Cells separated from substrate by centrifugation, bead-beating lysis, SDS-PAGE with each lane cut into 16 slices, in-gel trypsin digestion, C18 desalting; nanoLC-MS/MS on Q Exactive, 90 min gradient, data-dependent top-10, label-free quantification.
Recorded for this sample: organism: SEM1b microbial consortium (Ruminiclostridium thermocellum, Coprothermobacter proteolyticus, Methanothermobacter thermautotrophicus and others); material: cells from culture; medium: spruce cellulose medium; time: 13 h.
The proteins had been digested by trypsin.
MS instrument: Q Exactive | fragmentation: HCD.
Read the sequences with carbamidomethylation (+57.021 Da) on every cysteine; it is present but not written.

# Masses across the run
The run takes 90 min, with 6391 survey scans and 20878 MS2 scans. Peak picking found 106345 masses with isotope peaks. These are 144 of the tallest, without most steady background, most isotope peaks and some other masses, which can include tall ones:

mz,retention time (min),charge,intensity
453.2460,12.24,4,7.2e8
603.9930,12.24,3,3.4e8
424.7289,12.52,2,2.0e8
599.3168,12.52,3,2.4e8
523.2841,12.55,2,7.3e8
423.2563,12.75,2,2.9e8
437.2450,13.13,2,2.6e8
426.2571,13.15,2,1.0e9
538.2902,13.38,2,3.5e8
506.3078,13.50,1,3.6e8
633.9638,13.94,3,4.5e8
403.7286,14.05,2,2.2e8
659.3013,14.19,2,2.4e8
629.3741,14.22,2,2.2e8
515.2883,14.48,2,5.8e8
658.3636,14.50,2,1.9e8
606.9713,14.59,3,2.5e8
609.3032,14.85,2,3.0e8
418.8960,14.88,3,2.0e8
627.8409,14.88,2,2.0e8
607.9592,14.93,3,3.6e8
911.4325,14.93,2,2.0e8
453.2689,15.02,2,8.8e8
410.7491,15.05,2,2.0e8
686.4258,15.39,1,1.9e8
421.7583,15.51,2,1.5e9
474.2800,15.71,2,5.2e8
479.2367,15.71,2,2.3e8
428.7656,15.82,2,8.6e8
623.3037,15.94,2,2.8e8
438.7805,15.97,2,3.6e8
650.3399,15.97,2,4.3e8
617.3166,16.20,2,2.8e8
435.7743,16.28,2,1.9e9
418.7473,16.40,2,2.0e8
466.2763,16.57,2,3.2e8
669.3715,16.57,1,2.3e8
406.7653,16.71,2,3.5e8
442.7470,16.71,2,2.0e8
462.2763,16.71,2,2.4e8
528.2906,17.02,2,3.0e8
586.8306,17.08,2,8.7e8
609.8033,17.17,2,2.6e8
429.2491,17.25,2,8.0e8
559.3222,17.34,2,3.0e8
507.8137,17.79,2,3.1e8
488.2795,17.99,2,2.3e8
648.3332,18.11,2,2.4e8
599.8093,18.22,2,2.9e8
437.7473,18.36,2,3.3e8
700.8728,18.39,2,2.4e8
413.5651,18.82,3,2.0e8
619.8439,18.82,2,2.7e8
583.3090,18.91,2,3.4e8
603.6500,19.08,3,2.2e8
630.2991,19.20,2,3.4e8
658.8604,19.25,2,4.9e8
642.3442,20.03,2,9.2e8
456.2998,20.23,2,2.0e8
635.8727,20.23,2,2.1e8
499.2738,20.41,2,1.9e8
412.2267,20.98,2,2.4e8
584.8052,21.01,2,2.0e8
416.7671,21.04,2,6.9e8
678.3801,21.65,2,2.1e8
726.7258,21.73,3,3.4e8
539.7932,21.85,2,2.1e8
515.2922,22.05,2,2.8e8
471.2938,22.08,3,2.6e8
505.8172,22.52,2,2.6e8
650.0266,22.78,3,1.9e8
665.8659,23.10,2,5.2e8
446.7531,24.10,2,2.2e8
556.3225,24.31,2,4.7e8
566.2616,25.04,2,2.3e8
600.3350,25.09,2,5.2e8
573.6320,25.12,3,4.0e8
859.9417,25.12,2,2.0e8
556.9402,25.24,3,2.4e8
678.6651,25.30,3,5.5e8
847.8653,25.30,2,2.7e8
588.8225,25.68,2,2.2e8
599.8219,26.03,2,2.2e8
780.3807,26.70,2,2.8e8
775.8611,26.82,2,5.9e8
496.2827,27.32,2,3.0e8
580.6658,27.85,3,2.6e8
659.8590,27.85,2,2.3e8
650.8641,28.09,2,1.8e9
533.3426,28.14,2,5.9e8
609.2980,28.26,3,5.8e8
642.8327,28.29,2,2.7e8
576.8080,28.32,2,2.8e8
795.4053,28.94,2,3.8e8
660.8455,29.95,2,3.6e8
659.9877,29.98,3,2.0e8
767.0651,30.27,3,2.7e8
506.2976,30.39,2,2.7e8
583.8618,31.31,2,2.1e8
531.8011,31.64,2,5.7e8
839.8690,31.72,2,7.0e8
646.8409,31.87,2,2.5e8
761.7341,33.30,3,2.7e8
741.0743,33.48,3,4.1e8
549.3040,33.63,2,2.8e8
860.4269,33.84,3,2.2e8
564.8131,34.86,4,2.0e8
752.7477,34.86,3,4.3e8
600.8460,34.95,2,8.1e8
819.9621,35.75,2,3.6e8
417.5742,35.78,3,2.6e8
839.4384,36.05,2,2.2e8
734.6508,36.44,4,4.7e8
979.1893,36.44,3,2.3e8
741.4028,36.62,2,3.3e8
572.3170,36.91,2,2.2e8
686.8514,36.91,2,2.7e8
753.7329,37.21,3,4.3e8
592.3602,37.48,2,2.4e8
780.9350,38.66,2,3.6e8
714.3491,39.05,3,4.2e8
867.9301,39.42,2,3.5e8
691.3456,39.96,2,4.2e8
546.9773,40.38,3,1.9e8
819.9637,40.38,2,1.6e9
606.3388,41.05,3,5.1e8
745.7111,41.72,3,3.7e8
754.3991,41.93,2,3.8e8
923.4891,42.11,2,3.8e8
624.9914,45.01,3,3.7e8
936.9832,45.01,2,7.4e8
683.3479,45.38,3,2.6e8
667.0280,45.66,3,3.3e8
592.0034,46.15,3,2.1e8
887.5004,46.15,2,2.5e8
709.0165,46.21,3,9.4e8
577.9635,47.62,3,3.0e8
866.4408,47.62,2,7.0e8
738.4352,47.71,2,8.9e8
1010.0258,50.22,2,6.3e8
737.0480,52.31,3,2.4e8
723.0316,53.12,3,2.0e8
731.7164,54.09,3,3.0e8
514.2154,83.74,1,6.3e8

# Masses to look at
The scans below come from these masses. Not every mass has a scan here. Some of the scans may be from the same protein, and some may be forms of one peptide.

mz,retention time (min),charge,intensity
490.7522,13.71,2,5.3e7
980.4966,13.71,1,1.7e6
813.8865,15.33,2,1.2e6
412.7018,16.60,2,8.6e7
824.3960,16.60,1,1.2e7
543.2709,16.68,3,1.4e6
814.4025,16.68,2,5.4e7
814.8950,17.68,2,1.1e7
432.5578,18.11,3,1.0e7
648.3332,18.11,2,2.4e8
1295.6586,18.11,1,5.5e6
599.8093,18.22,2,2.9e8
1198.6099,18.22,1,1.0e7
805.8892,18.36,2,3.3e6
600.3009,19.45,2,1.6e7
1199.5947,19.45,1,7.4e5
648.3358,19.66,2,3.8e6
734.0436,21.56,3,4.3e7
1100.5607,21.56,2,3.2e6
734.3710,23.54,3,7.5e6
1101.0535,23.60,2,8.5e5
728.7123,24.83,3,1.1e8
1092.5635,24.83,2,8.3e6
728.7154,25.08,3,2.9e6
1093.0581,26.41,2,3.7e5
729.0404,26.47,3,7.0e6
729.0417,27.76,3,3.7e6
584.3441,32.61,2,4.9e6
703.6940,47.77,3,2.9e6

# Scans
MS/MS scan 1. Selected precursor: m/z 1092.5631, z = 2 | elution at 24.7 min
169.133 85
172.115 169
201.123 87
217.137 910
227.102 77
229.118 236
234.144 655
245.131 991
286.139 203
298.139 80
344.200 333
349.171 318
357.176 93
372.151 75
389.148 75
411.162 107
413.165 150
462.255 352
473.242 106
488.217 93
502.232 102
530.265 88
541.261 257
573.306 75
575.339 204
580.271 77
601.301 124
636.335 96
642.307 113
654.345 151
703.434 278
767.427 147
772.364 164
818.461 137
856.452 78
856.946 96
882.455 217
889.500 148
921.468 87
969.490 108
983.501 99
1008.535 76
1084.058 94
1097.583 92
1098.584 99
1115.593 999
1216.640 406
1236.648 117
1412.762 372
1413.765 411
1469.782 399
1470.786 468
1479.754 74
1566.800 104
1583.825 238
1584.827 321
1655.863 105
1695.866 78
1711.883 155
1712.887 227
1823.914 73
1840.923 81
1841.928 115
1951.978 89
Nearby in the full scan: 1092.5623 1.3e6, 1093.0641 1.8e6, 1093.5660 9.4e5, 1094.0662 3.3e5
Possible identities:
- MIVEGANGPVTPEADKILDSK (confidence 99%)
From: Glutamate dehydrogenase (COPRO5265_0158, B5Y6Y1, Coprothermobacter proteolyticus)
Assignments:
- 201.123: VT internal
- 217.137: a2
- 227.102: PE internal
- 229.118: VE internal
- 234.144: y2
- 245.131: b2
- 286.139: VEG internal
- 298.139: PEA internal
- 344.200: b3
- 349.171: y3
- 357.176: VEGA internal
- 372.151: EGAN internal
- 413.165: PEAD internal
- 462.255: y4
- 473.242: b4
- 530.265: b5
- 541.261: PEADK internal
- 573.306: a6
- 575.339: y5
- 601.301: b6
- 654.345: PEADKI internal
- 703.434: y6
- 772.364: b8
- 818.461: y7
- 856.452: y17++
- 856.946: y17++ iso1
- 889.500: y8
- 1084.058: precursor-NH3++
- 1097.583: y10-H2O
- 1098.584: y10-H2O iso1
- 1115.593: y10
- 1216.640: y11
- 1412.762: y13
- 1413.765: y13 iso1
- 1469.782: y14
- 1470.786: y14 iso1
- 1566.800: y15-NH3
- 1583.825: y15
- 1584.827: y15 iso1
- 1711.883: y17
- 1712.887: y17 iso1
- 1823.914: y18-NH3
- 1840.923: y18
- 1841.928: y18 iso1

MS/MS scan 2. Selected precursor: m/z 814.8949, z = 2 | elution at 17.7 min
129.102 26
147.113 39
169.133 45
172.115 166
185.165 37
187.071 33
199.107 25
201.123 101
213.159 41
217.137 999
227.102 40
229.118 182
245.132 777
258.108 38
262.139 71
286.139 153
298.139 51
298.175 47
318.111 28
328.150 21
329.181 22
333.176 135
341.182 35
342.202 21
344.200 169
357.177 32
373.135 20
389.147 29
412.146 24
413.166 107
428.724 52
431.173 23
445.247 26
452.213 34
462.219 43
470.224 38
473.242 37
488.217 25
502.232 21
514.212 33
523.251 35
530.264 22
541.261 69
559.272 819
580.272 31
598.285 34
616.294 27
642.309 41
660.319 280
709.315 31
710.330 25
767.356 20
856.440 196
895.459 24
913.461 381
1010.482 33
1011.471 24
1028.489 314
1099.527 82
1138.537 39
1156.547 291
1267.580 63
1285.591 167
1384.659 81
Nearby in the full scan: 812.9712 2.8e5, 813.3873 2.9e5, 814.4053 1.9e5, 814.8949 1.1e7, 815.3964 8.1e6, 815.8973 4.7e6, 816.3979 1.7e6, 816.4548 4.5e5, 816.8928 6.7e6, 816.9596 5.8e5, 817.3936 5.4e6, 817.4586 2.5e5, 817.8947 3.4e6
Compared with scan 1, the neutral mass is about 555.34 Da lighter. Recurring here: scan 1's b2, b3, b4 and b5. Shifted by that mass: scan 1's y15 to 1028.489 (y10 here), y17 to 1156.547 (y12 here), y18 to 1285.591 (y13 here).
Possible identities:
- MIVEGAN(+0.98)GPVTPEADK (confidence 99%)
From: Glutamate dehydrogenase (COPRO5265_0158, B5Y6Y1, Coprothermobacter proteolyticus)
Assignments:
- 129.102: y1-H2O
- 147.113: y1
- 185.165: IV-CO internal
- 187.071: EG internal
- 199.107: TP internal
- 201.123: VT internal
- 213.159: IV internal
- 217.137: a2
- 227.102: PE internal
- 229.118: VE internal
- 245.132: b2
- 258.108: EGA internal
- 262.139: y2
- 286.139: VEG internal
- 298.139: PEA internal
- 298.175: PVT internal
- 328.150: TPE internal
- 333.176: y3
- 342.202: IVE internal
- 344.200: b3
- 357.177: VEGA internal
- 373.135: EGAN(+0.98) internal
- 413.166: PEAD internal
- 428.724: y8++
- 445.247: a4
- 462.219: y4
- 473.242: b4
- 530.264: b5
- 541.261: y5-H2O
- 559.272: y5
- 642.309: y6-H2O
- 660.319: y6
- 856.440: y8
- 895.459: y9-H2O
- 913.461: y9
- 1010.482: y10-H2O
- 1011.471: y10-NH3
- 1028.489: y10
- 1099.527: y11
- 1138.537: y12-H2O
- 1156.547: y12
- 1267.580: y13-H2O
- 1285.591: y13
- 1384.659: y14

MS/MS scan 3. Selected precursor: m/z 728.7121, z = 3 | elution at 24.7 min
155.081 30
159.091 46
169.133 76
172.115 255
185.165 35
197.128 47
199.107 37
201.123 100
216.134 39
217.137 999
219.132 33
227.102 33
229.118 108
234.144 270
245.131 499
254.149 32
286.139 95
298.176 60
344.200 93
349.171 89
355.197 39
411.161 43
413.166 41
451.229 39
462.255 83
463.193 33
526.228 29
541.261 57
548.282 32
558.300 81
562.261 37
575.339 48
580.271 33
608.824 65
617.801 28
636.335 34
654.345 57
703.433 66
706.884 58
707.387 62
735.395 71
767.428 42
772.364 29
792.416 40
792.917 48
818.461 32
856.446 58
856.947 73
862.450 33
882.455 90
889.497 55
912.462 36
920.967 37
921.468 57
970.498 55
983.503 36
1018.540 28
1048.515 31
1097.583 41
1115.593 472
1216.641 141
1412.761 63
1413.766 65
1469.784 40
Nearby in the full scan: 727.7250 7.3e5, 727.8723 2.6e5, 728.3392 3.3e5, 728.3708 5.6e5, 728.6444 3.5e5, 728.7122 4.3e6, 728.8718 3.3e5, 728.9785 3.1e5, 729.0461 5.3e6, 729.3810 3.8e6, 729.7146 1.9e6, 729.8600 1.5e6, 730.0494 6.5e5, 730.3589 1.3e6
The same neutral mass as scan 1, at another charge and at about the same time. Recurring here: scan 1's y6, y7, y8, y10, y11, y13, y14 and y17++.
Possible identities:
- MIVEGANGPVTPEADKILDSK (confidence 99%)
From: Glutamate dehydrogenase (COPRO5265_0158, B5Y6Y1, Coprothermobacter proteolyticus)
Assignments:
- 155.081: GP internal
- 169.133: PV-CO internal
- 197.128: PV internal
- 199.107: TP internal
- 201.123: VT internal
- 216.134: y2-H2O
- 217.137: a2
- 227.102: PE internal
- 229.118: VE internal
- 234.144: y2
- 245.131: b2
- 254.149: GPV internal
- 286.139: VEG internal
- 298.176: PVT internal
- 344.200: b3
- 349.171: y3
- 355.197: GPVT internal
- 413.166: PEAD internal
- 462.255: y4
- 541.261: PEADK internal
- 558.300: y10++
- 575.339: y5
- 608.824: y11++
- 654.345: PEADKI internal
- 703.433: y6
- 706.884: y13++
- 707.387: y13++ iso1
- 735.395: y14++
- 772.364: b8
- 792.416: y15++
- 792.917: y15++ iso1
- 818.461: y7
- 856.446: y17++
- 856.947: y17++ iso1
- 889.497: y8
- 912.462: y18-NH3++
- 920.967: y18++
- 921.468: y18++ iso1
- 970.498: y19++
- 1018.540: y9
- 1097.583: y10-H2O
- 1115.593: y10
- 1216.641: y11
- 1412.761: y13
- 1413.766: y13 iso1
- 1469.784: y14

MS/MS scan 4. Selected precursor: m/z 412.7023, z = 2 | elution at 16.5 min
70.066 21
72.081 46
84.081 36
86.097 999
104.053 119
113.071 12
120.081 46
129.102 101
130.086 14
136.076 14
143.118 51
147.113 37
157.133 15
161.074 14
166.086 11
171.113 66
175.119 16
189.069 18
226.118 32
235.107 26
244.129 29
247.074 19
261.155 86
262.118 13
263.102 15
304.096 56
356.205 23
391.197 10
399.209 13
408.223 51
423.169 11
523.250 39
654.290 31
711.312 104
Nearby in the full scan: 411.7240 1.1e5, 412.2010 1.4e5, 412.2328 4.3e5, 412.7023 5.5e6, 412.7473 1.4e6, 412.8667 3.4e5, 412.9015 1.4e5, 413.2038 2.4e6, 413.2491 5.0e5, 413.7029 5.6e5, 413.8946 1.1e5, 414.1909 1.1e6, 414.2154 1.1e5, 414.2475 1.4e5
Possible identities:
- LGMDFNK (confidence 99%)
From: Glutamate dehydrogenase (COPRO5265_0158, B5Y6Y1, Coprothermobacter proteolyticus)
Assignments:
- 84.081: immonium K-NH3
- 86.097: immonium L/I
- 104.053: immonium M
- 120.081: immonium F
- 129.102: y1-H2O
- 130.086: y1-NH3
- 143.118: a2
- 147.113: y1
- 161.074: GM-CO internal
- 171.113: b2
- 189.069: GM internal
- 235.107: DF-CO internal
- 244.129: y2-NH3
- 247.074: MD internal
- 261.155: y2
- 262.118: FN internal
- 263.102: DF internal
- 304.096: GMD internal
- 391.197: y3-NH3
- 408.223: y3
- 523.250: y4
- 654.290: y5
- 711.312: y6

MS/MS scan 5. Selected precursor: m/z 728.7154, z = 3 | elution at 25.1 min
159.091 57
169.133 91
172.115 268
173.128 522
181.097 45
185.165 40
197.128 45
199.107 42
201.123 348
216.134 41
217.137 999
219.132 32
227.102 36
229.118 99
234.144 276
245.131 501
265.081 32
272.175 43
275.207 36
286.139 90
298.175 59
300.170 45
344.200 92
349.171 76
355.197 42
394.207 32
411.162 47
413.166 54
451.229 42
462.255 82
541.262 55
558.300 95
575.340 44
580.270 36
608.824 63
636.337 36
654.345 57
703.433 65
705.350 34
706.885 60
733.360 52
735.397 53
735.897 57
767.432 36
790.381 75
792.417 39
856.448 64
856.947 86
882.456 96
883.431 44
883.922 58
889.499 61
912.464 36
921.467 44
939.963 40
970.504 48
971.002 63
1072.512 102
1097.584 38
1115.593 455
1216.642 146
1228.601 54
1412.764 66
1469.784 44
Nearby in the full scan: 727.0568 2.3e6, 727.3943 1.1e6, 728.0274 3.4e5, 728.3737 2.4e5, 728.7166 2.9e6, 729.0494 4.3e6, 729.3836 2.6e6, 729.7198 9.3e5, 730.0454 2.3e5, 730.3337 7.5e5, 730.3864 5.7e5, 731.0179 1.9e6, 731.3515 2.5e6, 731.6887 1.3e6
The same precursor as scan 3 and at about the same time. Shared peaks include scan 3's y11++, y13, y13++, y14, y14++, y15++, y17++ and y19++.
Possible identities:
- MIVEGANGPVTPEADKILDSK (confidence 99%)
From: Glutamate dehydrogenase (COPRO5265_0158, B5Y6Y1, Coprothermobacter proteolyticus)
Assignments:
- 169.133: PV-CO internal
- 173.128: VT-CO internal
- 181.097: TP-H2O internal
- 197.128: PV internal
- 199.107: TP internal
- 201.123: VT internal
- 216.134: y2-H2O
- 217.137: a2
- 227.102: PE internal
- 229.118: VE internal
- 234.144: y2
- 245.131: b2
- 286.139: VEG internal
- 298.175: PVT internal
- 344.200: b3
- 349.171: y3
- 355.197: GPVT internal
- 413.166: PEAD internal
- 462.255: y4
- 541.262: PEADK internal
- 558.300: y10++
- 575.340: y5
- 608.824: y11++
- 654.345: PEADKI internal
- 703.433: y6
- 706.885: y13++
- 735.397: y14++
- 735.897: y14++ iso1
- 792.417: y15++
- 856.448: y17++
- 856.947: y17++ iso1
- 889.499: y8
- 970.504: y19++
- 971.002: y19++ iso1
- 1097.584: y10-H2O
- 1115.593: y10
- 1216.642: y11
- 1412.764: y13
- 1469.784: y14

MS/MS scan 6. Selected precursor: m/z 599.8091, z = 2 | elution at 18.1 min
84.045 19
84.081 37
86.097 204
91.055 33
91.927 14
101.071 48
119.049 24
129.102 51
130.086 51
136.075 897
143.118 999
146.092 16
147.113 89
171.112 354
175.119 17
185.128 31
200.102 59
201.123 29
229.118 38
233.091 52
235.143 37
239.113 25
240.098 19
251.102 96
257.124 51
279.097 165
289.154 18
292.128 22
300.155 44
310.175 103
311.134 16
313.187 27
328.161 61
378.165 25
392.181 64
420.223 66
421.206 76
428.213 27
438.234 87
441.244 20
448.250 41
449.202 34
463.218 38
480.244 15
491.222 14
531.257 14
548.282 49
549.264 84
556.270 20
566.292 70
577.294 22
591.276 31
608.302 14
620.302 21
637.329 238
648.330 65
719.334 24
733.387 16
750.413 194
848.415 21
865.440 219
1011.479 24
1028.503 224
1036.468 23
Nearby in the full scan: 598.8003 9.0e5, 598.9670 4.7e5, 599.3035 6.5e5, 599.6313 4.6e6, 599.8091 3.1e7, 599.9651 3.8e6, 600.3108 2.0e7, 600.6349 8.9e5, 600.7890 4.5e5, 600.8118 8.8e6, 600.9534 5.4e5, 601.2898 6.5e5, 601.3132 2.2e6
Possible identities:
- AVYDLAQQYK (confidence 99%)
From: Glutamate dehydrogenase (COPRO5265_0158, B5Y6Y1, Coprothermobacter proteolyticus)
Assignments:
- 84.045: immonium Q-NH3
- 84.081: immonium K-NH3
- 86.097: immonium L/I
- 101.071: immonium Q
- 129.102: y1-H2O
- 130.086: y1-NH3
- 136.075: immonium Y
- 143.118: a2
- 147.113: y1
- 171.112: b2
- 185.128: LA internal
- 200.102: AQ internal
- 201.123: DL-CO internal
- 229.118: DL internal
- 251.102: YD-CO internal
- 257.124: QQ internal
- 279.097: YD internal
- 292.128: QY internal
- 300.155: DLA internal
- 310.175: y2
- 313.187: LAQ internal
- 328.161: AQQ internal
- 378.165: VYD internal
- 392.181: YDL internal
- 420.223: y3-H2O
- 421.206: y3-NH3
- 428.213: DLAQ internal
- 438.234: y3
- 441.244: LAQQ internal
- 449.202: b4
- 463.218: YDLA internal
- 491.222: AQQY internal
- 548.282: y4-H2O
- 549.264: y4-NH3
- 566.292: y4
- 620.302: y5-NH3
- 637.329: y5
- 733.387: y6-NH3
- 750.413: y6
- 848.415: y7-NH3
- 865.440: y7
- 1011.479: y8-NH3
- 1028.503: y8

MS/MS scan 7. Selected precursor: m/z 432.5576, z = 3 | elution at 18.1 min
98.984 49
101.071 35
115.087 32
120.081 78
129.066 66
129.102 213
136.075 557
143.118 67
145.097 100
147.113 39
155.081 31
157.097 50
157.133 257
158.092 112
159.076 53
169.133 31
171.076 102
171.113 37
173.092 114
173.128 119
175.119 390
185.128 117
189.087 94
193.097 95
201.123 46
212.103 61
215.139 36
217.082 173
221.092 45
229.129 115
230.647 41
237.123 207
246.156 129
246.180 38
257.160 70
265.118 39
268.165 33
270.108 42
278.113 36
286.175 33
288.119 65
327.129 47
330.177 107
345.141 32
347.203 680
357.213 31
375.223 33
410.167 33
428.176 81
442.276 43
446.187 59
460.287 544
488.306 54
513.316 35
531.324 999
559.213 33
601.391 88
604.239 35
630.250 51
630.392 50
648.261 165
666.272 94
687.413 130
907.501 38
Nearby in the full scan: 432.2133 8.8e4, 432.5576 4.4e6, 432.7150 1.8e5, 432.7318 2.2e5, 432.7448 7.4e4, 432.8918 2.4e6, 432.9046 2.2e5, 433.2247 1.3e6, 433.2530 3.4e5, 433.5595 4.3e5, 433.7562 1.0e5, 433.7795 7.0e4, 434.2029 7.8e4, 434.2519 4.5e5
Possible identities:
- TDATGYGVALTAR (confidence 99%)
From: Glutamate dehydrogenase (COPRO5265_0158, B5Y6Y1, Coprothermobacter proteolyticus)
Assignments:
- 129.102: GV-CO internal
- 136.075: immonium Y
- 143.118: VA-CO internal
- 145.097: AT-CO internal
- 155.081: AT-H2O internal
- 157.097: GV internal
- 157.133: AL-CO internal
- 158.092: y1-NH3
- 159.076: TG internal
- 171.113: VA internal
- 173.092: AT internal
- 175.119: y1
- 185.128: AL internal
- 189.087: a2
- 193.097: GY-CO internal
- 215.139: LT internal
- 217.082: b2
- 221.092: GY internal
- 229.129: y2-NH3
- 230.647: y4++
- 246.156: y2
- 257.160: y5-H2O++
- 268.165: ALT-H2O internal
- 270.108: b3-H2O
- 278.113: GYG internal
- 286.175: ALT internal
- 288.119: b3
- 330.177: y3-NH3
- 345.141: DATG internal
- 347.203: y3
- 357.213: ALTA internal
- 428.176: b5-H2O
- 442.276: y4-H2O
- 446.187: b5
- 460.287: y4
- 513.316: y5-H2O
- 531.324: y5
- 630.392: y6
- 648.261: b7-H2O
- 666.272: b7
- 687.413: y7
- 907.501: y9

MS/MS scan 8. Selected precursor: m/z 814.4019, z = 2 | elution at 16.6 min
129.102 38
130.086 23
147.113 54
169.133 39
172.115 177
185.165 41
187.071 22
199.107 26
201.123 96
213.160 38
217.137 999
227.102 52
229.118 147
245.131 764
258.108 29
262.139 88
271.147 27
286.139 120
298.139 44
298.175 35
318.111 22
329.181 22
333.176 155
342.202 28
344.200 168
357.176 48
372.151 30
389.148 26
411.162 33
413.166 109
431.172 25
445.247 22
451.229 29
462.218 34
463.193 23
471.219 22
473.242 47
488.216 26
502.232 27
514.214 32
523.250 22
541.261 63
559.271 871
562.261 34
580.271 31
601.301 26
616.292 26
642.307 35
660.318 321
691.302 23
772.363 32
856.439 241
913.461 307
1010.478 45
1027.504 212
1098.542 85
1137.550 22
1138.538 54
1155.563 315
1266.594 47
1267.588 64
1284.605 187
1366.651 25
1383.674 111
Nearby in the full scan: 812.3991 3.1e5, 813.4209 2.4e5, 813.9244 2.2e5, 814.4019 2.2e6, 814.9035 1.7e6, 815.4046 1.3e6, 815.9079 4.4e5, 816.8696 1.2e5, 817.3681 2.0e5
Relative to scan 2, this peptide measures about 0.99 Da lighter. Recurring here: that scan's y1, y2, y3, y4, y5, y6, y8 and y9. Moved by the same mass: scan 2's y10 to 1027.504, y11 to 1098.542, y12 to 1155.563, y13 to 1284.605, y14 to 1383.674.
Possible identities:
- MIVEGANGPVTPEADK (confidence 99%)
From: Glutamate dehydrogenase (COPRO5265_0158, B5Y6Y1, Coprothermobacter proteolyticus)
Assignments:
- 129.102: y1-H2O
- 130.086: y1-NH3
- 147.113: y1
- 185.165: IV-CO internal
- 187.071: EG internal
- 199.107: TP internal
- 201.123: VT internal
- 213.160: IV internal
- 217.137: a2
- 227.102: PE internal
- 229.118: VE internal
- 245.131: b2
- 258.108: EGA internal
- 262.139: y2
- 286.139: VEG internal
- 298.139: PEA internal
- 298.175: PVT internal
- 333.176: y3
- 342.202: IVE internal
- 344.200: b3
- 357.176: VEGA internal
- 372.151: EGAN internal
- 413.166: PEAD internal
- 445.247: a4
- 462.218: y4
- 473.242: b4
- 541.261: y5-H2O
- 559.271: y5
- 601.301: b6
- 642.307: y6-H2O
- 660.318: y6
- 772.363: b8
- 856.439: y8
- 913.461: y9
- 1010.478: y10-NH3
- 1027.504: y10
- 1098.542: y11
- 1137.550: y12-H2O
- 1138.538: y12-NH3
- 1155.563: y12
- 1266.594: y13-H2O
- 1267.588: y13-NH3
- 1284.605: y13
- 1383.674: y14

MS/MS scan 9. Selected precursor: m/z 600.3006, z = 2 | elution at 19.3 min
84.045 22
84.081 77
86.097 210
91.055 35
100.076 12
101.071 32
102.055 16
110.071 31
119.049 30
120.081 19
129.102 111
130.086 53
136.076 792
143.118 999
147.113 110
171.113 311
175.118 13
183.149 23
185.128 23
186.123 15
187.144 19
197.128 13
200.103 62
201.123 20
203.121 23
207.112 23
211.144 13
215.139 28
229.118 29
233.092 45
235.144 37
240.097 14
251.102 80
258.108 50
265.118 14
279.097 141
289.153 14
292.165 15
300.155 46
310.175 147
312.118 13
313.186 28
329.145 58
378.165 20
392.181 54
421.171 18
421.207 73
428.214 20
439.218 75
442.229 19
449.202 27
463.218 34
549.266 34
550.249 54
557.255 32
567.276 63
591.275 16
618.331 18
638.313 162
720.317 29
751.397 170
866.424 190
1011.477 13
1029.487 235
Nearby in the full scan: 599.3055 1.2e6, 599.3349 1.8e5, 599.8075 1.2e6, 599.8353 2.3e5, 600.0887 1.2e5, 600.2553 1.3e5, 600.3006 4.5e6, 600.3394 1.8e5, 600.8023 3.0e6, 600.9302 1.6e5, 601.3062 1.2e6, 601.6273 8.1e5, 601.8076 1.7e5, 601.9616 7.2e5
Relative to scan 6, the neutral mass is about 0.98 Da heavier. The peaks in common include that scan's b2, b4, y1 and y2. Moved by the same mass: scan 6's y3 to 439.218, y4 to 567.276, y5 to 638.313, y6 to 751.397, y7 to 866.424.
Possible identities:
- AVYDLAQQ(+0.98)YK (confidence 98%)
From: Glutamate dehydrogenase (COPRO5265_0158, B5Y6Y1, Coprothermobacter proteolyticus)
Assignments:
- 84.045: immonium Q-NH3
- 84.081: immonium K-NH3
- 86.097: immonium L/I
- 101.071: immonium Q
- 129.102: y1-H2O
- 130.086: y1-NH3
- 136.076: immonium Y
- 143.118: a2
- 147.113: y1
- 171.113: b2
- 185.128: LA internal
- 200.103: AQ internal
- 201.123: DL-CO internal
- 229.118: DL internal
- 251.102: YD-CO internal
- 258.108: QQ(+0.98) internal
- 279.097: YD internal
- 292.165: y2-H2O
- 300.155: DLA internal
- 310.175: y2
- 313.186: LAQ internal
- 329.145: AQQ(+0.98) internal
- 378.165: VYD internal
- 392.181: YDL internal
- 421.171: QQ(+0.98)Y internal
- 421.207: y3-H2O
- 428.214: DLAQ internal
- 439.218: y3
- 442.229: LAQQ(+0.98) internal
- 449.202: b4
- 463.218: YDLA internal
- 549.266: y4-H2O
- 550.249: y4-NH3
- 567.276: y4
- 638.313: y5
- 751.397: y6
- 866.424: y7
- 1011.477: y8-H2O
- 1029.487: y8

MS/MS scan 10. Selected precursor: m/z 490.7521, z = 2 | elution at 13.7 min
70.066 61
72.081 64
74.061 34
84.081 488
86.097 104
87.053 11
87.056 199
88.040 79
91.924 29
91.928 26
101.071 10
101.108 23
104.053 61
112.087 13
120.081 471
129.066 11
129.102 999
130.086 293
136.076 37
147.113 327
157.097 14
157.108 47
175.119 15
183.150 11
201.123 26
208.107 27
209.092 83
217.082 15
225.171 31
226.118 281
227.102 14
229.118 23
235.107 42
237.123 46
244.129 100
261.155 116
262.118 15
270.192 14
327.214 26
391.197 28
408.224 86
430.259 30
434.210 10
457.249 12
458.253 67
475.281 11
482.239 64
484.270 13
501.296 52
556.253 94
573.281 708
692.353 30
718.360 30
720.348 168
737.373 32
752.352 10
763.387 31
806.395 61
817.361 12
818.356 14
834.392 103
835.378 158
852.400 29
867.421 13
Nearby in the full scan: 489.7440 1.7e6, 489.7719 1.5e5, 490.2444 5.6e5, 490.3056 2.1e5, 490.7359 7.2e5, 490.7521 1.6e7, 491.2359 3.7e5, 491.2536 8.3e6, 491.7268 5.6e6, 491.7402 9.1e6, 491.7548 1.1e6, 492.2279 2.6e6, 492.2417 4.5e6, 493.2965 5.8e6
Relative to scan 4, the neutral mass is about 156.10 Da heavier. Shared peaks include scan 4's y1, y2 and y3. Shifted by that mass: that scan's b2 to 327.214 (b3 here).
Possible identities:
- RLGMDFNK (confidence 99%)
From: Glutamate dehydrogenase (COPRO5265_0158, B5Y6Y1, Coprothermobacter proteolyticus)
Assignments:
- 84.081: immonium K-NH3
- 86.097: immonium L/I
- 87.056: immonium N
- 88.040: immonium D
- 101.108: immonium K
- 104.053: immonium M
- 112.087: immonium R-NH3
- 120.081: immonium F
- 129.102: y1-H2O
- 130.086: y1-NH3
- 147.113: y1
- 244.129: y2-NH3
- 261.155: y2
- 262.118: FN internal
- 270.192: b2
- 327.214: b3
- 391.197: y3-NH3
- 408.224: y3
- 430.259: a4
- 458.253: b4
- 482.239: precursor-NH3++
- 556.253: b5-NH3
- 573.281: b5
- 692.353: a6
- 720.348: b6
- 806.395: a7
- 817.361: b7-NH3
- 834.392: b7

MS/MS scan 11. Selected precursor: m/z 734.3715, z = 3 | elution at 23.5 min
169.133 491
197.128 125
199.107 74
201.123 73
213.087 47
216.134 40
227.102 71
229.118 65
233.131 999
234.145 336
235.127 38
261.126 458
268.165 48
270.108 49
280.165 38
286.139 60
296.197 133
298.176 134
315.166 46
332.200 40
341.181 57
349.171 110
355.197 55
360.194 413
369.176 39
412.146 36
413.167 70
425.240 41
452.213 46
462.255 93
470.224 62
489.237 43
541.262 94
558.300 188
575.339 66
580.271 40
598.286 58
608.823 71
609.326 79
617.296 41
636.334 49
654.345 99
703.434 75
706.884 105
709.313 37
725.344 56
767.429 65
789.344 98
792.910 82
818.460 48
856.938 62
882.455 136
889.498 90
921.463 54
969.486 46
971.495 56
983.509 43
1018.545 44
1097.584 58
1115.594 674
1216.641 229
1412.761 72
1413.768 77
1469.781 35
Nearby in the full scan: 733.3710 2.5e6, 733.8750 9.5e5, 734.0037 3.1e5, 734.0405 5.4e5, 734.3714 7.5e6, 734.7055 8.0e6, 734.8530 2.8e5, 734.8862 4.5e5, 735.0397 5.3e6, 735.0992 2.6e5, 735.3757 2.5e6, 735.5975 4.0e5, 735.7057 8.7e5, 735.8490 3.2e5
Against scan 5, this peptide measures about 16.97 Da heavier. Recurring here: scan 5's y8, y10, y10++, y11, y11++, y13, y13++ and y14.
Possible identities:
- M(+15.99)IVEGAN(+0.98)GPVTPEADKILDSK (confidence 98%)
From: Glutamate dehydrogenase (COPRO5265_0158, B5Y6Y1, Coprothermobacter proteolyticus)
Assignments:
- 197.128: b2-CH4SO
- 199.107: TP internal
- 201.123: VT internal
- 216.134: y2-H2O
- 227.102: PE internal
- 229.118: VE internal
- 233.131: a2
- 234.145: y2
- 261.126: b2
- 270.108: N(+0.98)GP internal
- 280.165: PVT-H2O internal
- 286.139: VEG internal
- 296.197: b3-CH4SO
- 298.176: PVT internal
- 315.166: ADK internal
- 332.200: a3
- 349.171: y3
- 355.197: GPVT internal
- 360.194: b3
- 369.176: N(+0.98)GPV internal
- 413.167: PEAD internal
- 425.240: b4-CH4SO
- 462.255: y4
- 489.237: b4
- 541.262: PEADK internal
- 558.300: y10++
- 575.339: y5
- 608.823: y11++
- 609.326: y11++ iso1
- 617.296: b6
- 654.345: PEADKI internal
- 703.434: y6
- 706.884: y13++
- 725.344: b8-CH4SO
- 789.344: b8
- 792.910: y15++
- 818.460: y7
- 856.938: y17++
- 889.498: y8
- 921.463: y18++
- 1018.545: y9
- 1097.584: y10-H2O
- 1115.594: y10
- 1216.641: y11
- 1412.761: y13
- 1413.768: y13 iso1
- 1469.781: y14

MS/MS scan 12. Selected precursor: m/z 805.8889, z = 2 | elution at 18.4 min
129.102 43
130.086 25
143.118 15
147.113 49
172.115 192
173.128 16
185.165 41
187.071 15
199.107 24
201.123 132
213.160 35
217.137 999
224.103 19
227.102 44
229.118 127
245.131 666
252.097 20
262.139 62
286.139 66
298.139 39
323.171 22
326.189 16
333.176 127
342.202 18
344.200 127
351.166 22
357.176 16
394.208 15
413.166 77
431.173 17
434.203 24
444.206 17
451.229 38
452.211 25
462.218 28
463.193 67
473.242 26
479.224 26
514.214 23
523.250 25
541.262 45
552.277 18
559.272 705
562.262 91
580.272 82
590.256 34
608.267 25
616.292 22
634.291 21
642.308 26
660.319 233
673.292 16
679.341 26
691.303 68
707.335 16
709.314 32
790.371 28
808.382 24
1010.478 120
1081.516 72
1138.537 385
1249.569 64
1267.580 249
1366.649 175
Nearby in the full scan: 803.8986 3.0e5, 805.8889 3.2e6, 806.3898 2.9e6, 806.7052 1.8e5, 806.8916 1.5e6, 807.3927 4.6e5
Compared with scan 8, the neutral mass is about 17.03 Da lighter. Shared peaks include that scan's b3, b4, y1, y2, y3, y4, y5 and y6. Moved by the same mass: scan 8's y10 to 1010.478, y11 to 1081.516, y12 to 1138.537, y13 to 1267.580, y14 to 1366.649.
Possible identities:
- MIVEGAN(-17.03)GPVTPEADK (confidence 70%)
- something unlisted (confidence 30%)
From: Glutamate dehydrogenase (COPRO5265_0158, B5Y6Y1, Coprothermobacter proteolyticus), if the peptide is right
Assignments:
- 129.102: y1-H2O
- 130.086: y1-NH3
- 147.113: y1
- 173.128: VT-CO internal
- 185.165: IV-CO internal
- 187.071: EG internal
- 199.107: TP internal
- 201.123: VT internal
- 213.160: IV internal
- 217.137: a2
- 227.102: PE internal
- 229.118: VE internal
- 245.131: b2
- 252.097: N(-17.03)GP internal
- 262.139: y2
- 286.139: VEG internal
- 298.139: PEA internal
- 326.189: b3-H2O
- 333.176: y3
- 342.202: IVE internal
- 344.200: b3
- 351.166: N(-17.03)GPV internal
- 357.176: VEGA internal
- 413.166: PEAD internal
- 444.206: y4-H2O
- 462.218: y4
- 473.242: b4
- 541.262: y11++
- 559.272: y5
- 634.291: y13++
- 642.308: y6-H2O
- 660.319: y6
- 1010.478: y10
- 1081.516: y11
- 1138.537: y12
- 1249.569: y13-H2O
- 1267.580: y13
- 1366.649: y14

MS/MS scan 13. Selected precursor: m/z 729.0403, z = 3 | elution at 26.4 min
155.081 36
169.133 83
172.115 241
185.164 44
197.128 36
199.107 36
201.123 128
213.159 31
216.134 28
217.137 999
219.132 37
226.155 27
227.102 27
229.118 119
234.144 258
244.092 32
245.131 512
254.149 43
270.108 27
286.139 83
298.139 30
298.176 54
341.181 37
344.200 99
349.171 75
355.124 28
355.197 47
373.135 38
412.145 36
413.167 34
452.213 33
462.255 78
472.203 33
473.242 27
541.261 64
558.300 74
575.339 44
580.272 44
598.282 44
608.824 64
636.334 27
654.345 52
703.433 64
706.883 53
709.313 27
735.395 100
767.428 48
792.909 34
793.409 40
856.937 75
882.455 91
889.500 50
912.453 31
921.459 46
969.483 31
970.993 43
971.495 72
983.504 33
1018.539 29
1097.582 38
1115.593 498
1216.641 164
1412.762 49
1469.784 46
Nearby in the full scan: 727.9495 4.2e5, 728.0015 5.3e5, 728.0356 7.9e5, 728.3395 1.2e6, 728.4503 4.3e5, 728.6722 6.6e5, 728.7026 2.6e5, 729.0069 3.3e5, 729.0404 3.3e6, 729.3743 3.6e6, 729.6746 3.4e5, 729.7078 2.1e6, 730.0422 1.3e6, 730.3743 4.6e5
Against scan 5, this peptide measures about 0.97 Da heavier. Shared peaks include that scan's y10, y10++, y11, y11++, y13, y13++, y14 and y14++. Moved by the same mass, divided by the ion's charge: scan 5's y15++ to 792.909, y17++ to 856.937, y19++ to 970.993.
Possible identities:
- MIVEGAN(+0.98)GPVTPEADKILDSK (confidence 99%)
From: Glutamate dehydrogenase (COPRO5265_0158, B5Y6Y1, Coprothermobacter proteolyticus)
Assignments:
- 155.081: GP internal
- 169.133: PV-CO internal
- 185.164: IV-CO internal
- 197.128: PV internal
- 199.107: TP internal
- 201.123: VT internal
- 213.159: IV internal
- 216.134: y2-H2O
- 217.137: a2
- 227.102: PE internal
- 229.118: VE internal
- 234.144: y2
- 244.092: GAN(+0.98) internal
- 245.131: b2
- 254.149: GPV internal
- 270.108: N(+0.98)GP internal
- 286.139: VEG internal
- 298.139: PEA internal
- 298.176: PVT internal
- 344.200: b3
- 349.171: y3
- 355.197: GPVT internal
- 373.135: EGAN(+0.98) internal
- 413.167: PEAD internal
- 462.255: y4
- 473.242: b4
- 541.261: PEADK internal
- 558.300: y10++
- 575.339: y5
- 608.824: y11++
- 654.345: PEADKI internal
- 703.433: y6
- 706.883: y13++
- 735.395: y14++
- 792.909: y15++
- 793.409: y15++ iso1
- 856.937: y17++
- 889.500: y8
- 912.453: y18-H2O++
- 921.459: y18++
- 970.993: y19++
- 971.495: y19++ iso1
- 1018.539: y9
- 1097.582: y10-H2O
- 1115.593: y10
- 1216.641: y11
- 1412.762: y13
- 1469.784: y14

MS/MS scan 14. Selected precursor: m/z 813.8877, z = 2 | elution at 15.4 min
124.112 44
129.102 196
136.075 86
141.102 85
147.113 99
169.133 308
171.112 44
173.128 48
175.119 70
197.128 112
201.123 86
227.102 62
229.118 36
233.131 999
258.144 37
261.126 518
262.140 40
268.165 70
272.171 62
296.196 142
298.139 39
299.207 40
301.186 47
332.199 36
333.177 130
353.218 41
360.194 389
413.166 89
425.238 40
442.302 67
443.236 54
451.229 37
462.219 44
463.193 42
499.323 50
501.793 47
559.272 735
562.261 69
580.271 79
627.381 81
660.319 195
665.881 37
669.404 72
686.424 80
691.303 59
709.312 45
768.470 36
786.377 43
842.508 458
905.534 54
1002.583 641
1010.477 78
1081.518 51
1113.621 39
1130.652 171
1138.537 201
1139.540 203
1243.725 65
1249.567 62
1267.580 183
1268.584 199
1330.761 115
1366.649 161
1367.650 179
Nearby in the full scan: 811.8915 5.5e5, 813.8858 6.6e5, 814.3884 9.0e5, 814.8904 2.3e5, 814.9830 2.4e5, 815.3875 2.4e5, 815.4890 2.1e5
Against scan 8, the neutral mass is about 1.03 Da lighter. The peaks in common include scan 8's y1, y2, y3, y4, y5 and y6.
Possible identities:
- M(+15.99)IVEGAN(-17.03)GPVTPEADK (confidence 70%)
- something unlisted (confidence 30%)
From: Glutamate dehydrogenase (COPRO5265_0158, B5Y6Y1, Coprothermobacter proteolyticus), if the peptide is right
Assignments:
- 129.102: y1-H2O
- 147.113: y1
- 173.128: VT-CO internal
- 197.128: b2-CH4SO
- 201.123: VT internal
- 227.102: PE internal
- 229.118: VE internal
- 233.131: a2
- 261.126: b2
- 262.140: y2
- 296.196: b3-CH4SO
- 298.139: PEA internal
- 332.199: a3
- 333.177: y3
- 360.194: b3
- 413.166: PEAD internal
- 425.238: b4-CH4SO
- 462.219: y4
- 559.272: y5
- 660.319: y6
- 1010.477: y10
- 1081.518: y11
- 1138.537: y12
- 1139.540: y12 iso1
- 1249.567: y13-H2O
- 1267.580: y13
- 1268.584: y13 iso1
- 1366.649: y14
- 1367.650: y14 iso1

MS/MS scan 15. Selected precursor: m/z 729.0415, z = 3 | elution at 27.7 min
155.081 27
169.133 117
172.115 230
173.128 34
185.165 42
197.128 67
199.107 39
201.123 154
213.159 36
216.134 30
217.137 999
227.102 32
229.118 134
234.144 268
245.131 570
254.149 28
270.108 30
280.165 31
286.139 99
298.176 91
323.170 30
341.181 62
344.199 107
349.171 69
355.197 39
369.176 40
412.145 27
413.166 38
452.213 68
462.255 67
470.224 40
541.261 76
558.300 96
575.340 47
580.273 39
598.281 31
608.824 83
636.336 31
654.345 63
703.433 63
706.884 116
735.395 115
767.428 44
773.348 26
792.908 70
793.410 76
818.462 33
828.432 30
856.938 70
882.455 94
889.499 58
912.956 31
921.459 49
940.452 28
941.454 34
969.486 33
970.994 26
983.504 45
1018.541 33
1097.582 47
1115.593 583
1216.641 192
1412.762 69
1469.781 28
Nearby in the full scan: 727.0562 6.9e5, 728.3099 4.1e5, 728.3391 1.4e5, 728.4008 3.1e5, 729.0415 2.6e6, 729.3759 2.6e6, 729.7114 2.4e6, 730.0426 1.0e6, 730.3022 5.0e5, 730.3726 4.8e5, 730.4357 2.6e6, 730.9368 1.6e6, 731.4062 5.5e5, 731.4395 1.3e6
Same precursor as scan 13. The peaks in common include scan 13's y13, y13++, y14, y14++, y15++, y17++, y18++ and y19++.
Possible identities:
- MIVEGAN(+0.98)GPVTPEADKILDSK (confidence 99%)
From: Glutamate dehydrogenase (COPRO5265_0158, B5Y6Y1, Coprothermobacter proteolyticus)
Assignments:
- 155.081: GP internal
- 169.133: PV-CO internal
- 173.128: VT-CO internal
- 185.165: IV-CO internal
- 197.128: PV internal
- 199.107: TP internal
- 201.123: VT internal
- 213.159: IV internal
- 216.134: y2-H2O
- 217.137: a2
- 227.102: PE internal
- 229.118: VE internal
- 234.144: y2
- 245.131: b2
- 254.149: GPV internal
- 270.108: N(+0.98)GP internal
- 280.165: PVT-H2O internal
- 286.139: VEG internal
- 298.176: PVT internal
- 344.199: b3
- 349.171: y3
- 355.197: GPVT internal
- 369.176: N(+0.98)GPV internal
- 413.166: PEAD internal
- 462.255: y4
- 541.261: PEADK internal
- 558.300: y10++
- 575.340: y5
- 608.824: y11++
- 654.345: PEADKI internal
- 703.433: y6
- 706.884: y13++
- 735.395: y14++
- 773.348: b8
- 792.908: y15++
- 793.410: y15++ iso1
- 818.462: y7
- 828.432: y16++
- 856.938: y17++
- 889.499: y8
- 921.459: y18++
- 970.994: y19++
- 1018.541: y9
- 1097.582: y10-H2O
- 1115.593: y10
- 1216.641: y11
- 1412.762: y13
- 1469.781: y14

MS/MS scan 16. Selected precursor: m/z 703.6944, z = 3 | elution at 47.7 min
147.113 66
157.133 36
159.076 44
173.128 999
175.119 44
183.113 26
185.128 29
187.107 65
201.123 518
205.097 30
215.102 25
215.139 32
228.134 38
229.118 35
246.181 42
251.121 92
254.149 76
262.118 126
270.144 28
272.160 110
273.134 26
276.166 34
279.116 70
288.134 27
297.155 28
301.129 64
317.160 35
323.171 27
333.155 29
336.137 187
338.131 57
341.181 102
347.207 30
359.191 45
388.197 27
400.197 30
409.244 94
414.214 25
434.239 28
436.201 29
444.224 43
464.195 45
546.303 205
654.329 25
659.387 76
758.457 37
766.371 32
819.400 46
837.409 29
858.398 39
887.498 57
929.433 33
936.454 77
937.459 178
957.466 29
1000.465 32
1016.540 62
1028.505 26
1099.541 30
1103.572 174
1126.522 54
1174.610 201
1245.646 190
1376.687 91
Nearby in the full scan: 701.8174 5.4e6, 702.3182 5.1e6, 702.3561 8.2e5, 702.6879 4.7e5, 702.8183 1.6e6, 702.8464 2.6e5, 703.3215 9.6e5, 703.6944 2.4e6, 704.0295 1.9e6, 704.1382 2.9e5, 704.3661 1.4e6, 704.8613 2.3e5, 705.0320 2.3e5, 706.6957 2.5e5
Possible identities:
- SLASLGGFMAASEEVIHYVK (confidence 99%)
From: Putative 8-amino-7-oxononanoate synthase/2-amino-3-ketobutyrate coenzyme A ligase (Cst_c23550, L7VM73, Thermoclostridium stercorarium)
Assignments:
- 147.113: y1
- 157.133: LA-CO internal
- 159.076: AS internal
- 173.128: a2
- 183.113: b2-H2O
- 185.128: LA internal
- 201.123: b2
- 205.097: GF internal
- 228.134: LGG internal
- 229.118: EV internal
- 246.181: y2
- 251.121: FM-CO internal
- 254.149: b3-H2O
- 262.118: GGF internal
- 272.160: b3
- 273.134: HY-CO internal
- 279.116: FM internal
- 301.129: HY internal
- 336.137: GFM internal
- 341.181: b4-H2O
- 359.191: b4
- 400.197: HYV internal
- 409.244: y3
- 414.214: IHY internal
- 546.303: y4
- 659.387: y5
- 758.457: y6
- 819.400: y15++
- 887.498: y7
- 1016.540: y8
- 1103.572: y9
- 1174.610: y10
- 1245.646: y11
- 1376.687: y12

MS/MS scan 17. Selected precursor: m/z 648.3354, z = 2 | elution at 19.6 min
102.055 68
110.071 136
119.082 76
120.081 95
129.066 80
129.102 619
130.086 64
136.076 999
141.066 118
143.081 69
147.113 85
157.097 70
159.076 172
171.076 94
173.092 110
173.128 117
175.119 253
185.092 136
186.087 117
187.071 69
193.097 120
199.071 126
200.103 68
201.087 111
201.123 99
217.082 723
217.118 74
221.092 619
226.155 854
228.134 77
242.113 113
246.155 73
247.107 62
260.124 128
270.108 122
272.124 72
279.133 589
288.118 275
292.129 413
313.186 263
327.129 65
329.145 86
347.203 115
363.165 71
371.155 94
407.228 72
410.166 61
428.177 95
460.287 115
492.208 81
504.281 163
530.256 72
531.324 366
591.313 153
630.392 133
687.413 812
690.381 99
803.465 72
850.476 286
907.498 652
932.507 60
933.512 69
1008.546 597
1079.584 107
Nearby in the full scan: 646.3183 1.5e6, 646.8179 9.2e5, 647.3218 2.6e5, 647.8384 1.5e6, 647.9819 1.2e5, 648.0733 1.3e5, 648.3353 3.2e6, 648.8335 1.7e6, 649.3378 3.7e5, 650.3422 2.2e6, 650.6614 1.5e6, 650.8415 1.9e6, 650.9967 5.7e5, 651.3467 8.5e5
Same neutral mass as scan 7, at another charge, but 2 min later. The peaks in common include scan 7's y1, y2, y3, y4, y5, y6, y7 and y9.
Possible identities:
- TDATGYGVALTAR (confidence 99%)
From: Glutamate dehydrogenase (COPRO5265_0158, B5Y6Y1, Coprothermobacter proteolyticus)
Assignments:
- 129.102: GV-CO internal
- 136.076: immonium Y
- 141.066: TG-H2O internal
- 157.097: GV internal
- 159.076: TG internal
- 173.092: AT internal
- 175.119: y1
- 187.071: DA internal
- 193.097: GY-CO internal
- 199.071: b2-H2O
- 217.082: b2
- 221.092: GY internal
- 228.134: GVA internal
- 246.155: y2
- 260.124: a3
- 270.108: b3-H2O
- 288.118: b3
- 347.203: y3
- 371.155: b4-H2O
- 428.177: b5-H2O
- 460.287: y4
- 531.324: y5
- 630.392: y6
- 687.413: y7
- 850.476: y8
- 907.498: y9
- 1008.546: y10
- 1079.584: y11

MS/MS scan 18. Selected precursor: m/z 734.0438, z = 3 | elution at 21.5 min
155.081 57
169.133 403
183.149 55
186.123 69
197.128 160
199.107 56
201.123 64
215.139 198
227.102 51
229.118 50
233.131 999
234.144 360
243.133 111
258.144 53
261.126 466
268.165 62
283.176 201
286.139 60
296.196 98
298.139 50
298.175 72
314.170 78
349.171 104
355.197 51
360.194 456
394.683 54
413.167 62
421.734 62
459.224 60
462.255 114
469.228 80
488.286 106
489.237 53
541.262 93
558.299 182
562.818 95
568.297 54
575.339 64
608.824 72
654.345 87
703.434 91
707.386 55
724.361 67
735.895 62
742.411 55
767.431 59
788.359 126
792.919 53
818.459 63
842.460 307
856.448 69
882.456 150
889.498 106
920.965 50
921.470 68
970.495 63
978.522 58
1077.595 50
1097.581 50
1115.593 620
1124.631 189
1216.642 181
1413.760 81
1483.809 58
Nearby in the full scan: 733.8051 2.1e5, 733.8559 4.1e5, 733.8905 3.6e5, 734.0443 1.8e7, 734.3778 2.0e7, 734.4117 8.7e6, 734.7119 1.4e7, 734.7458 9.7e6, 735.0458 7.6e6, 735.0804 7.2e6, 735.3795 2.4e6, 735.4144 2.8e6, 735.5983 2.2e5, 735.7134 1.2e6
Relative to scan 11, the neutral mass is about 0.98 Da lighter. Shared peaks include scan 11's y5, y6, y7, y8, y10, y10++, y11 and y11++. Shifted by that mass, divided by the ion's charge: that scan's b8 to 788.359, y17++ to 856.448, y18++ to 920.965.
Possible identities:
- M(+15.99)IVEGANGPVTPEADKILDSK (confidence 99%)
From: Glutamate dehydrogenase (COPRO5265_0158, B5Y6Y1, Coprothermobacter proteolyticus)
Assignments:
- 155.081: GP internal
- 197.128: b2-CH4SO
- 199.107: TP internal
- 201.123: VT internal
- 227.102: PE internal
- 229.118: VE internal
- 233.131: a2
- 234.144: y2
- 261.126: b2
- 286.139: VEG internal
- 296.196: b3-CH4SO
- 298.139: PEA internal
- 298.175: PVT internal
- 349.171: y3
- 355.197: GPVT internal
- 360.194: b3
- 413.167: PEAD internal
- 462.255: y4
- 489.237: b4
- 541.262: PEADK internal
- 558.299: y10++
- 575.339: y5
- 608.824: y11++
- 654.345: PEADKI internal
- 703.434: y6
- 724.361: b8-CH4SO
- 788.359: b8
- 818.459: y7
- 856.448: y17++
- 889.498: y8
- 920.965: y18++
- 921.470: y18++ iso1
- 970.495: y19++
- 1097.581: y10-H2O
- 1115.593: y10
- 1216.642: y11

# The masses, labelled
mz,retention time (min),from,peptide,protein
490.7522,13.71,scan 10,RLGMDFNK,Glutamate dehydrogenase (B5Y6Y1)
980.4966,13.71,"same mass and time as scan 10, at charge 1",RLGMDFNK,Glutamate dehydrogenase (B5Y6Y1)
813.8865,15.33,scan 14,M(+15.99)IVEGAN(-17.03)GPVTPEADK (uncertain),"Glutamate dehydrogenase (B5Y6Y1), if the peptide is right"
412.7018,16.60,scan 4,LGMDFNK,Glutamate dehydrogenase (B5Y6Y1)
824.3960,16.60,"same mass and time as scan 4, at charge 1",LGMDFNK,Glutamate dehydrogenase (B5Y6Y1)
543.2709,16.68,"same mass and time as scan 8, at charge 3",MIVEGANGPVTPEADK,Glutamate dehydrogenase (B5Y6Y1)
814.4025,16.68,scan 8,MIVEGANGPVTPEADK,Glutamate dehydrogenase (B5Y6Y1)
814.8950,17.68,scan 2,MIVEGAN(+0.98)GPVTPEADK,Glutamate dehydrogenase (B5Y6Y1)
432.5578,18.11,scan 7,TDATGYGVALTAR,Glutamate dehydrogenase (B5Y6Y1)
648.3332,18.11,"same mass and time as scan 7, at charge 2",TDATGYGVALTAR,Glutamate dehydrogenase (B5Y6Y1)
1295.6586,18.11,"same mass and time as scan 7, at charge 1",TDATGYGVALTAR,Glutamate dehydrogenase (B5Y6Y1)
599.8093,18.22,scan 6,AVYDLAQQYK,Glutamate dehydrogenase (B5Y6Y1)
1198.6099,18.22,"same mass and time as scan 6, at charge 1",AVYDLAQQYK,Glutamate dehydrogenase (B5Y6Y1)
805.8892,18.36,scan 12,MIVEGAN(-17.03)GPVTPEADK (uncertain),"Glutamate dehydrogenase (B5Y6Y1), if the peptide is right"
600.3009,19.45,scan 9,AVYDLAQQ(+0.98)YK,Glutamate dehydrogenase (B5Y6Y1)
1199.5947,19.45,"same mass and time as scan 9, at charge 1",AVYDLAQQ(+0.98)YK,Glutamate dehydrogenase (B5Y6Y1)
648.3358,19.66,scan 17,TDATGYGVALTAR,Glutamate dehydrogenase (B5Y6Y1)
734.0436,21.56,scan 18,M(+15.99)IVEGANGPVTPEADKILDSK,Glutamate dehydrogenase (B5Y6Y1)
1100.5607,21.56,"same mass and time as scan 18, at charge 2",M(+15.99)IVEGANGPVTPEADKILDSK,Glutamate dehydrogenase (B5Y6Y1)
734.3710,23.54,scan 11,M(+15.99)IVEGAN(+0.98)GPVTPEADKILDSK,Glutamate dehydrogenase (B5Y6Y1)
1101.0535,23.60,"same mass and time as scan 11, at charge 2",M(+15.99)IVEGAN(+0.98)GPVTPEADKILDSK,Glutamate dehydrogenase (B5Y6Y1)
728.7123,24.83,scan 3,MIVEGANGPVTPEADKILDSK,Glutamate dehydrogenase (B5Y6Y1)
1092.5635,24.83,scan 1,MIVEGANGPVTPEADKILDSK,Glutamate dehydrogenase (B5Y6Y1)
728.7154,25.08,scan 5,MIVEGANGPVTPEADKILDSK,Glutamate dehydrogenase (B5Y6Y1)
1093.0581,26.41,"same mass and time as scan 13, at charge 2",MIVEGAN(+0.98)GPVTPEADKILDSK,Glutamate dehydrogenase (B5Y6Y1)
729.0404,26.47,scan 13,MIVEGAN(+0.98)GPVTPEADKILDSK,Glutamate dehydrogenase (B5Y6Y1)
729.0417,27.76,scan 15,MIVEGAN(+0.98)GPVTPEADKILDSK,Glutamate dehydrogenase (B5Y6Y1)
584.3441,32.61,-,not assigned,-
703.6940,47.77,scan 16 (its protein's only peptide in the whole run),SLASLGGFMAASEEVIHYVK,Putative 8-amino-7-oxononanoate synthase/2-amino-3-ketobutyrate coenzyme A ligase (L7VM73) (rests on one peptide)

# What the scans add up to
- Scans 1, 2, 3, 4, 5, 6, 7, 8, 9, 10, 11, 13, 15, 17 and 18: 6 peptides of Glutamate dehydrogenase (COPRO5265_0158, B5Y6Y1, Coprothermobacter proteolyticus). These scans cover residues 188-200, 205-212, 312-332 and 382-391 of its 416 residues. Scans 12 and 14 may belong here too.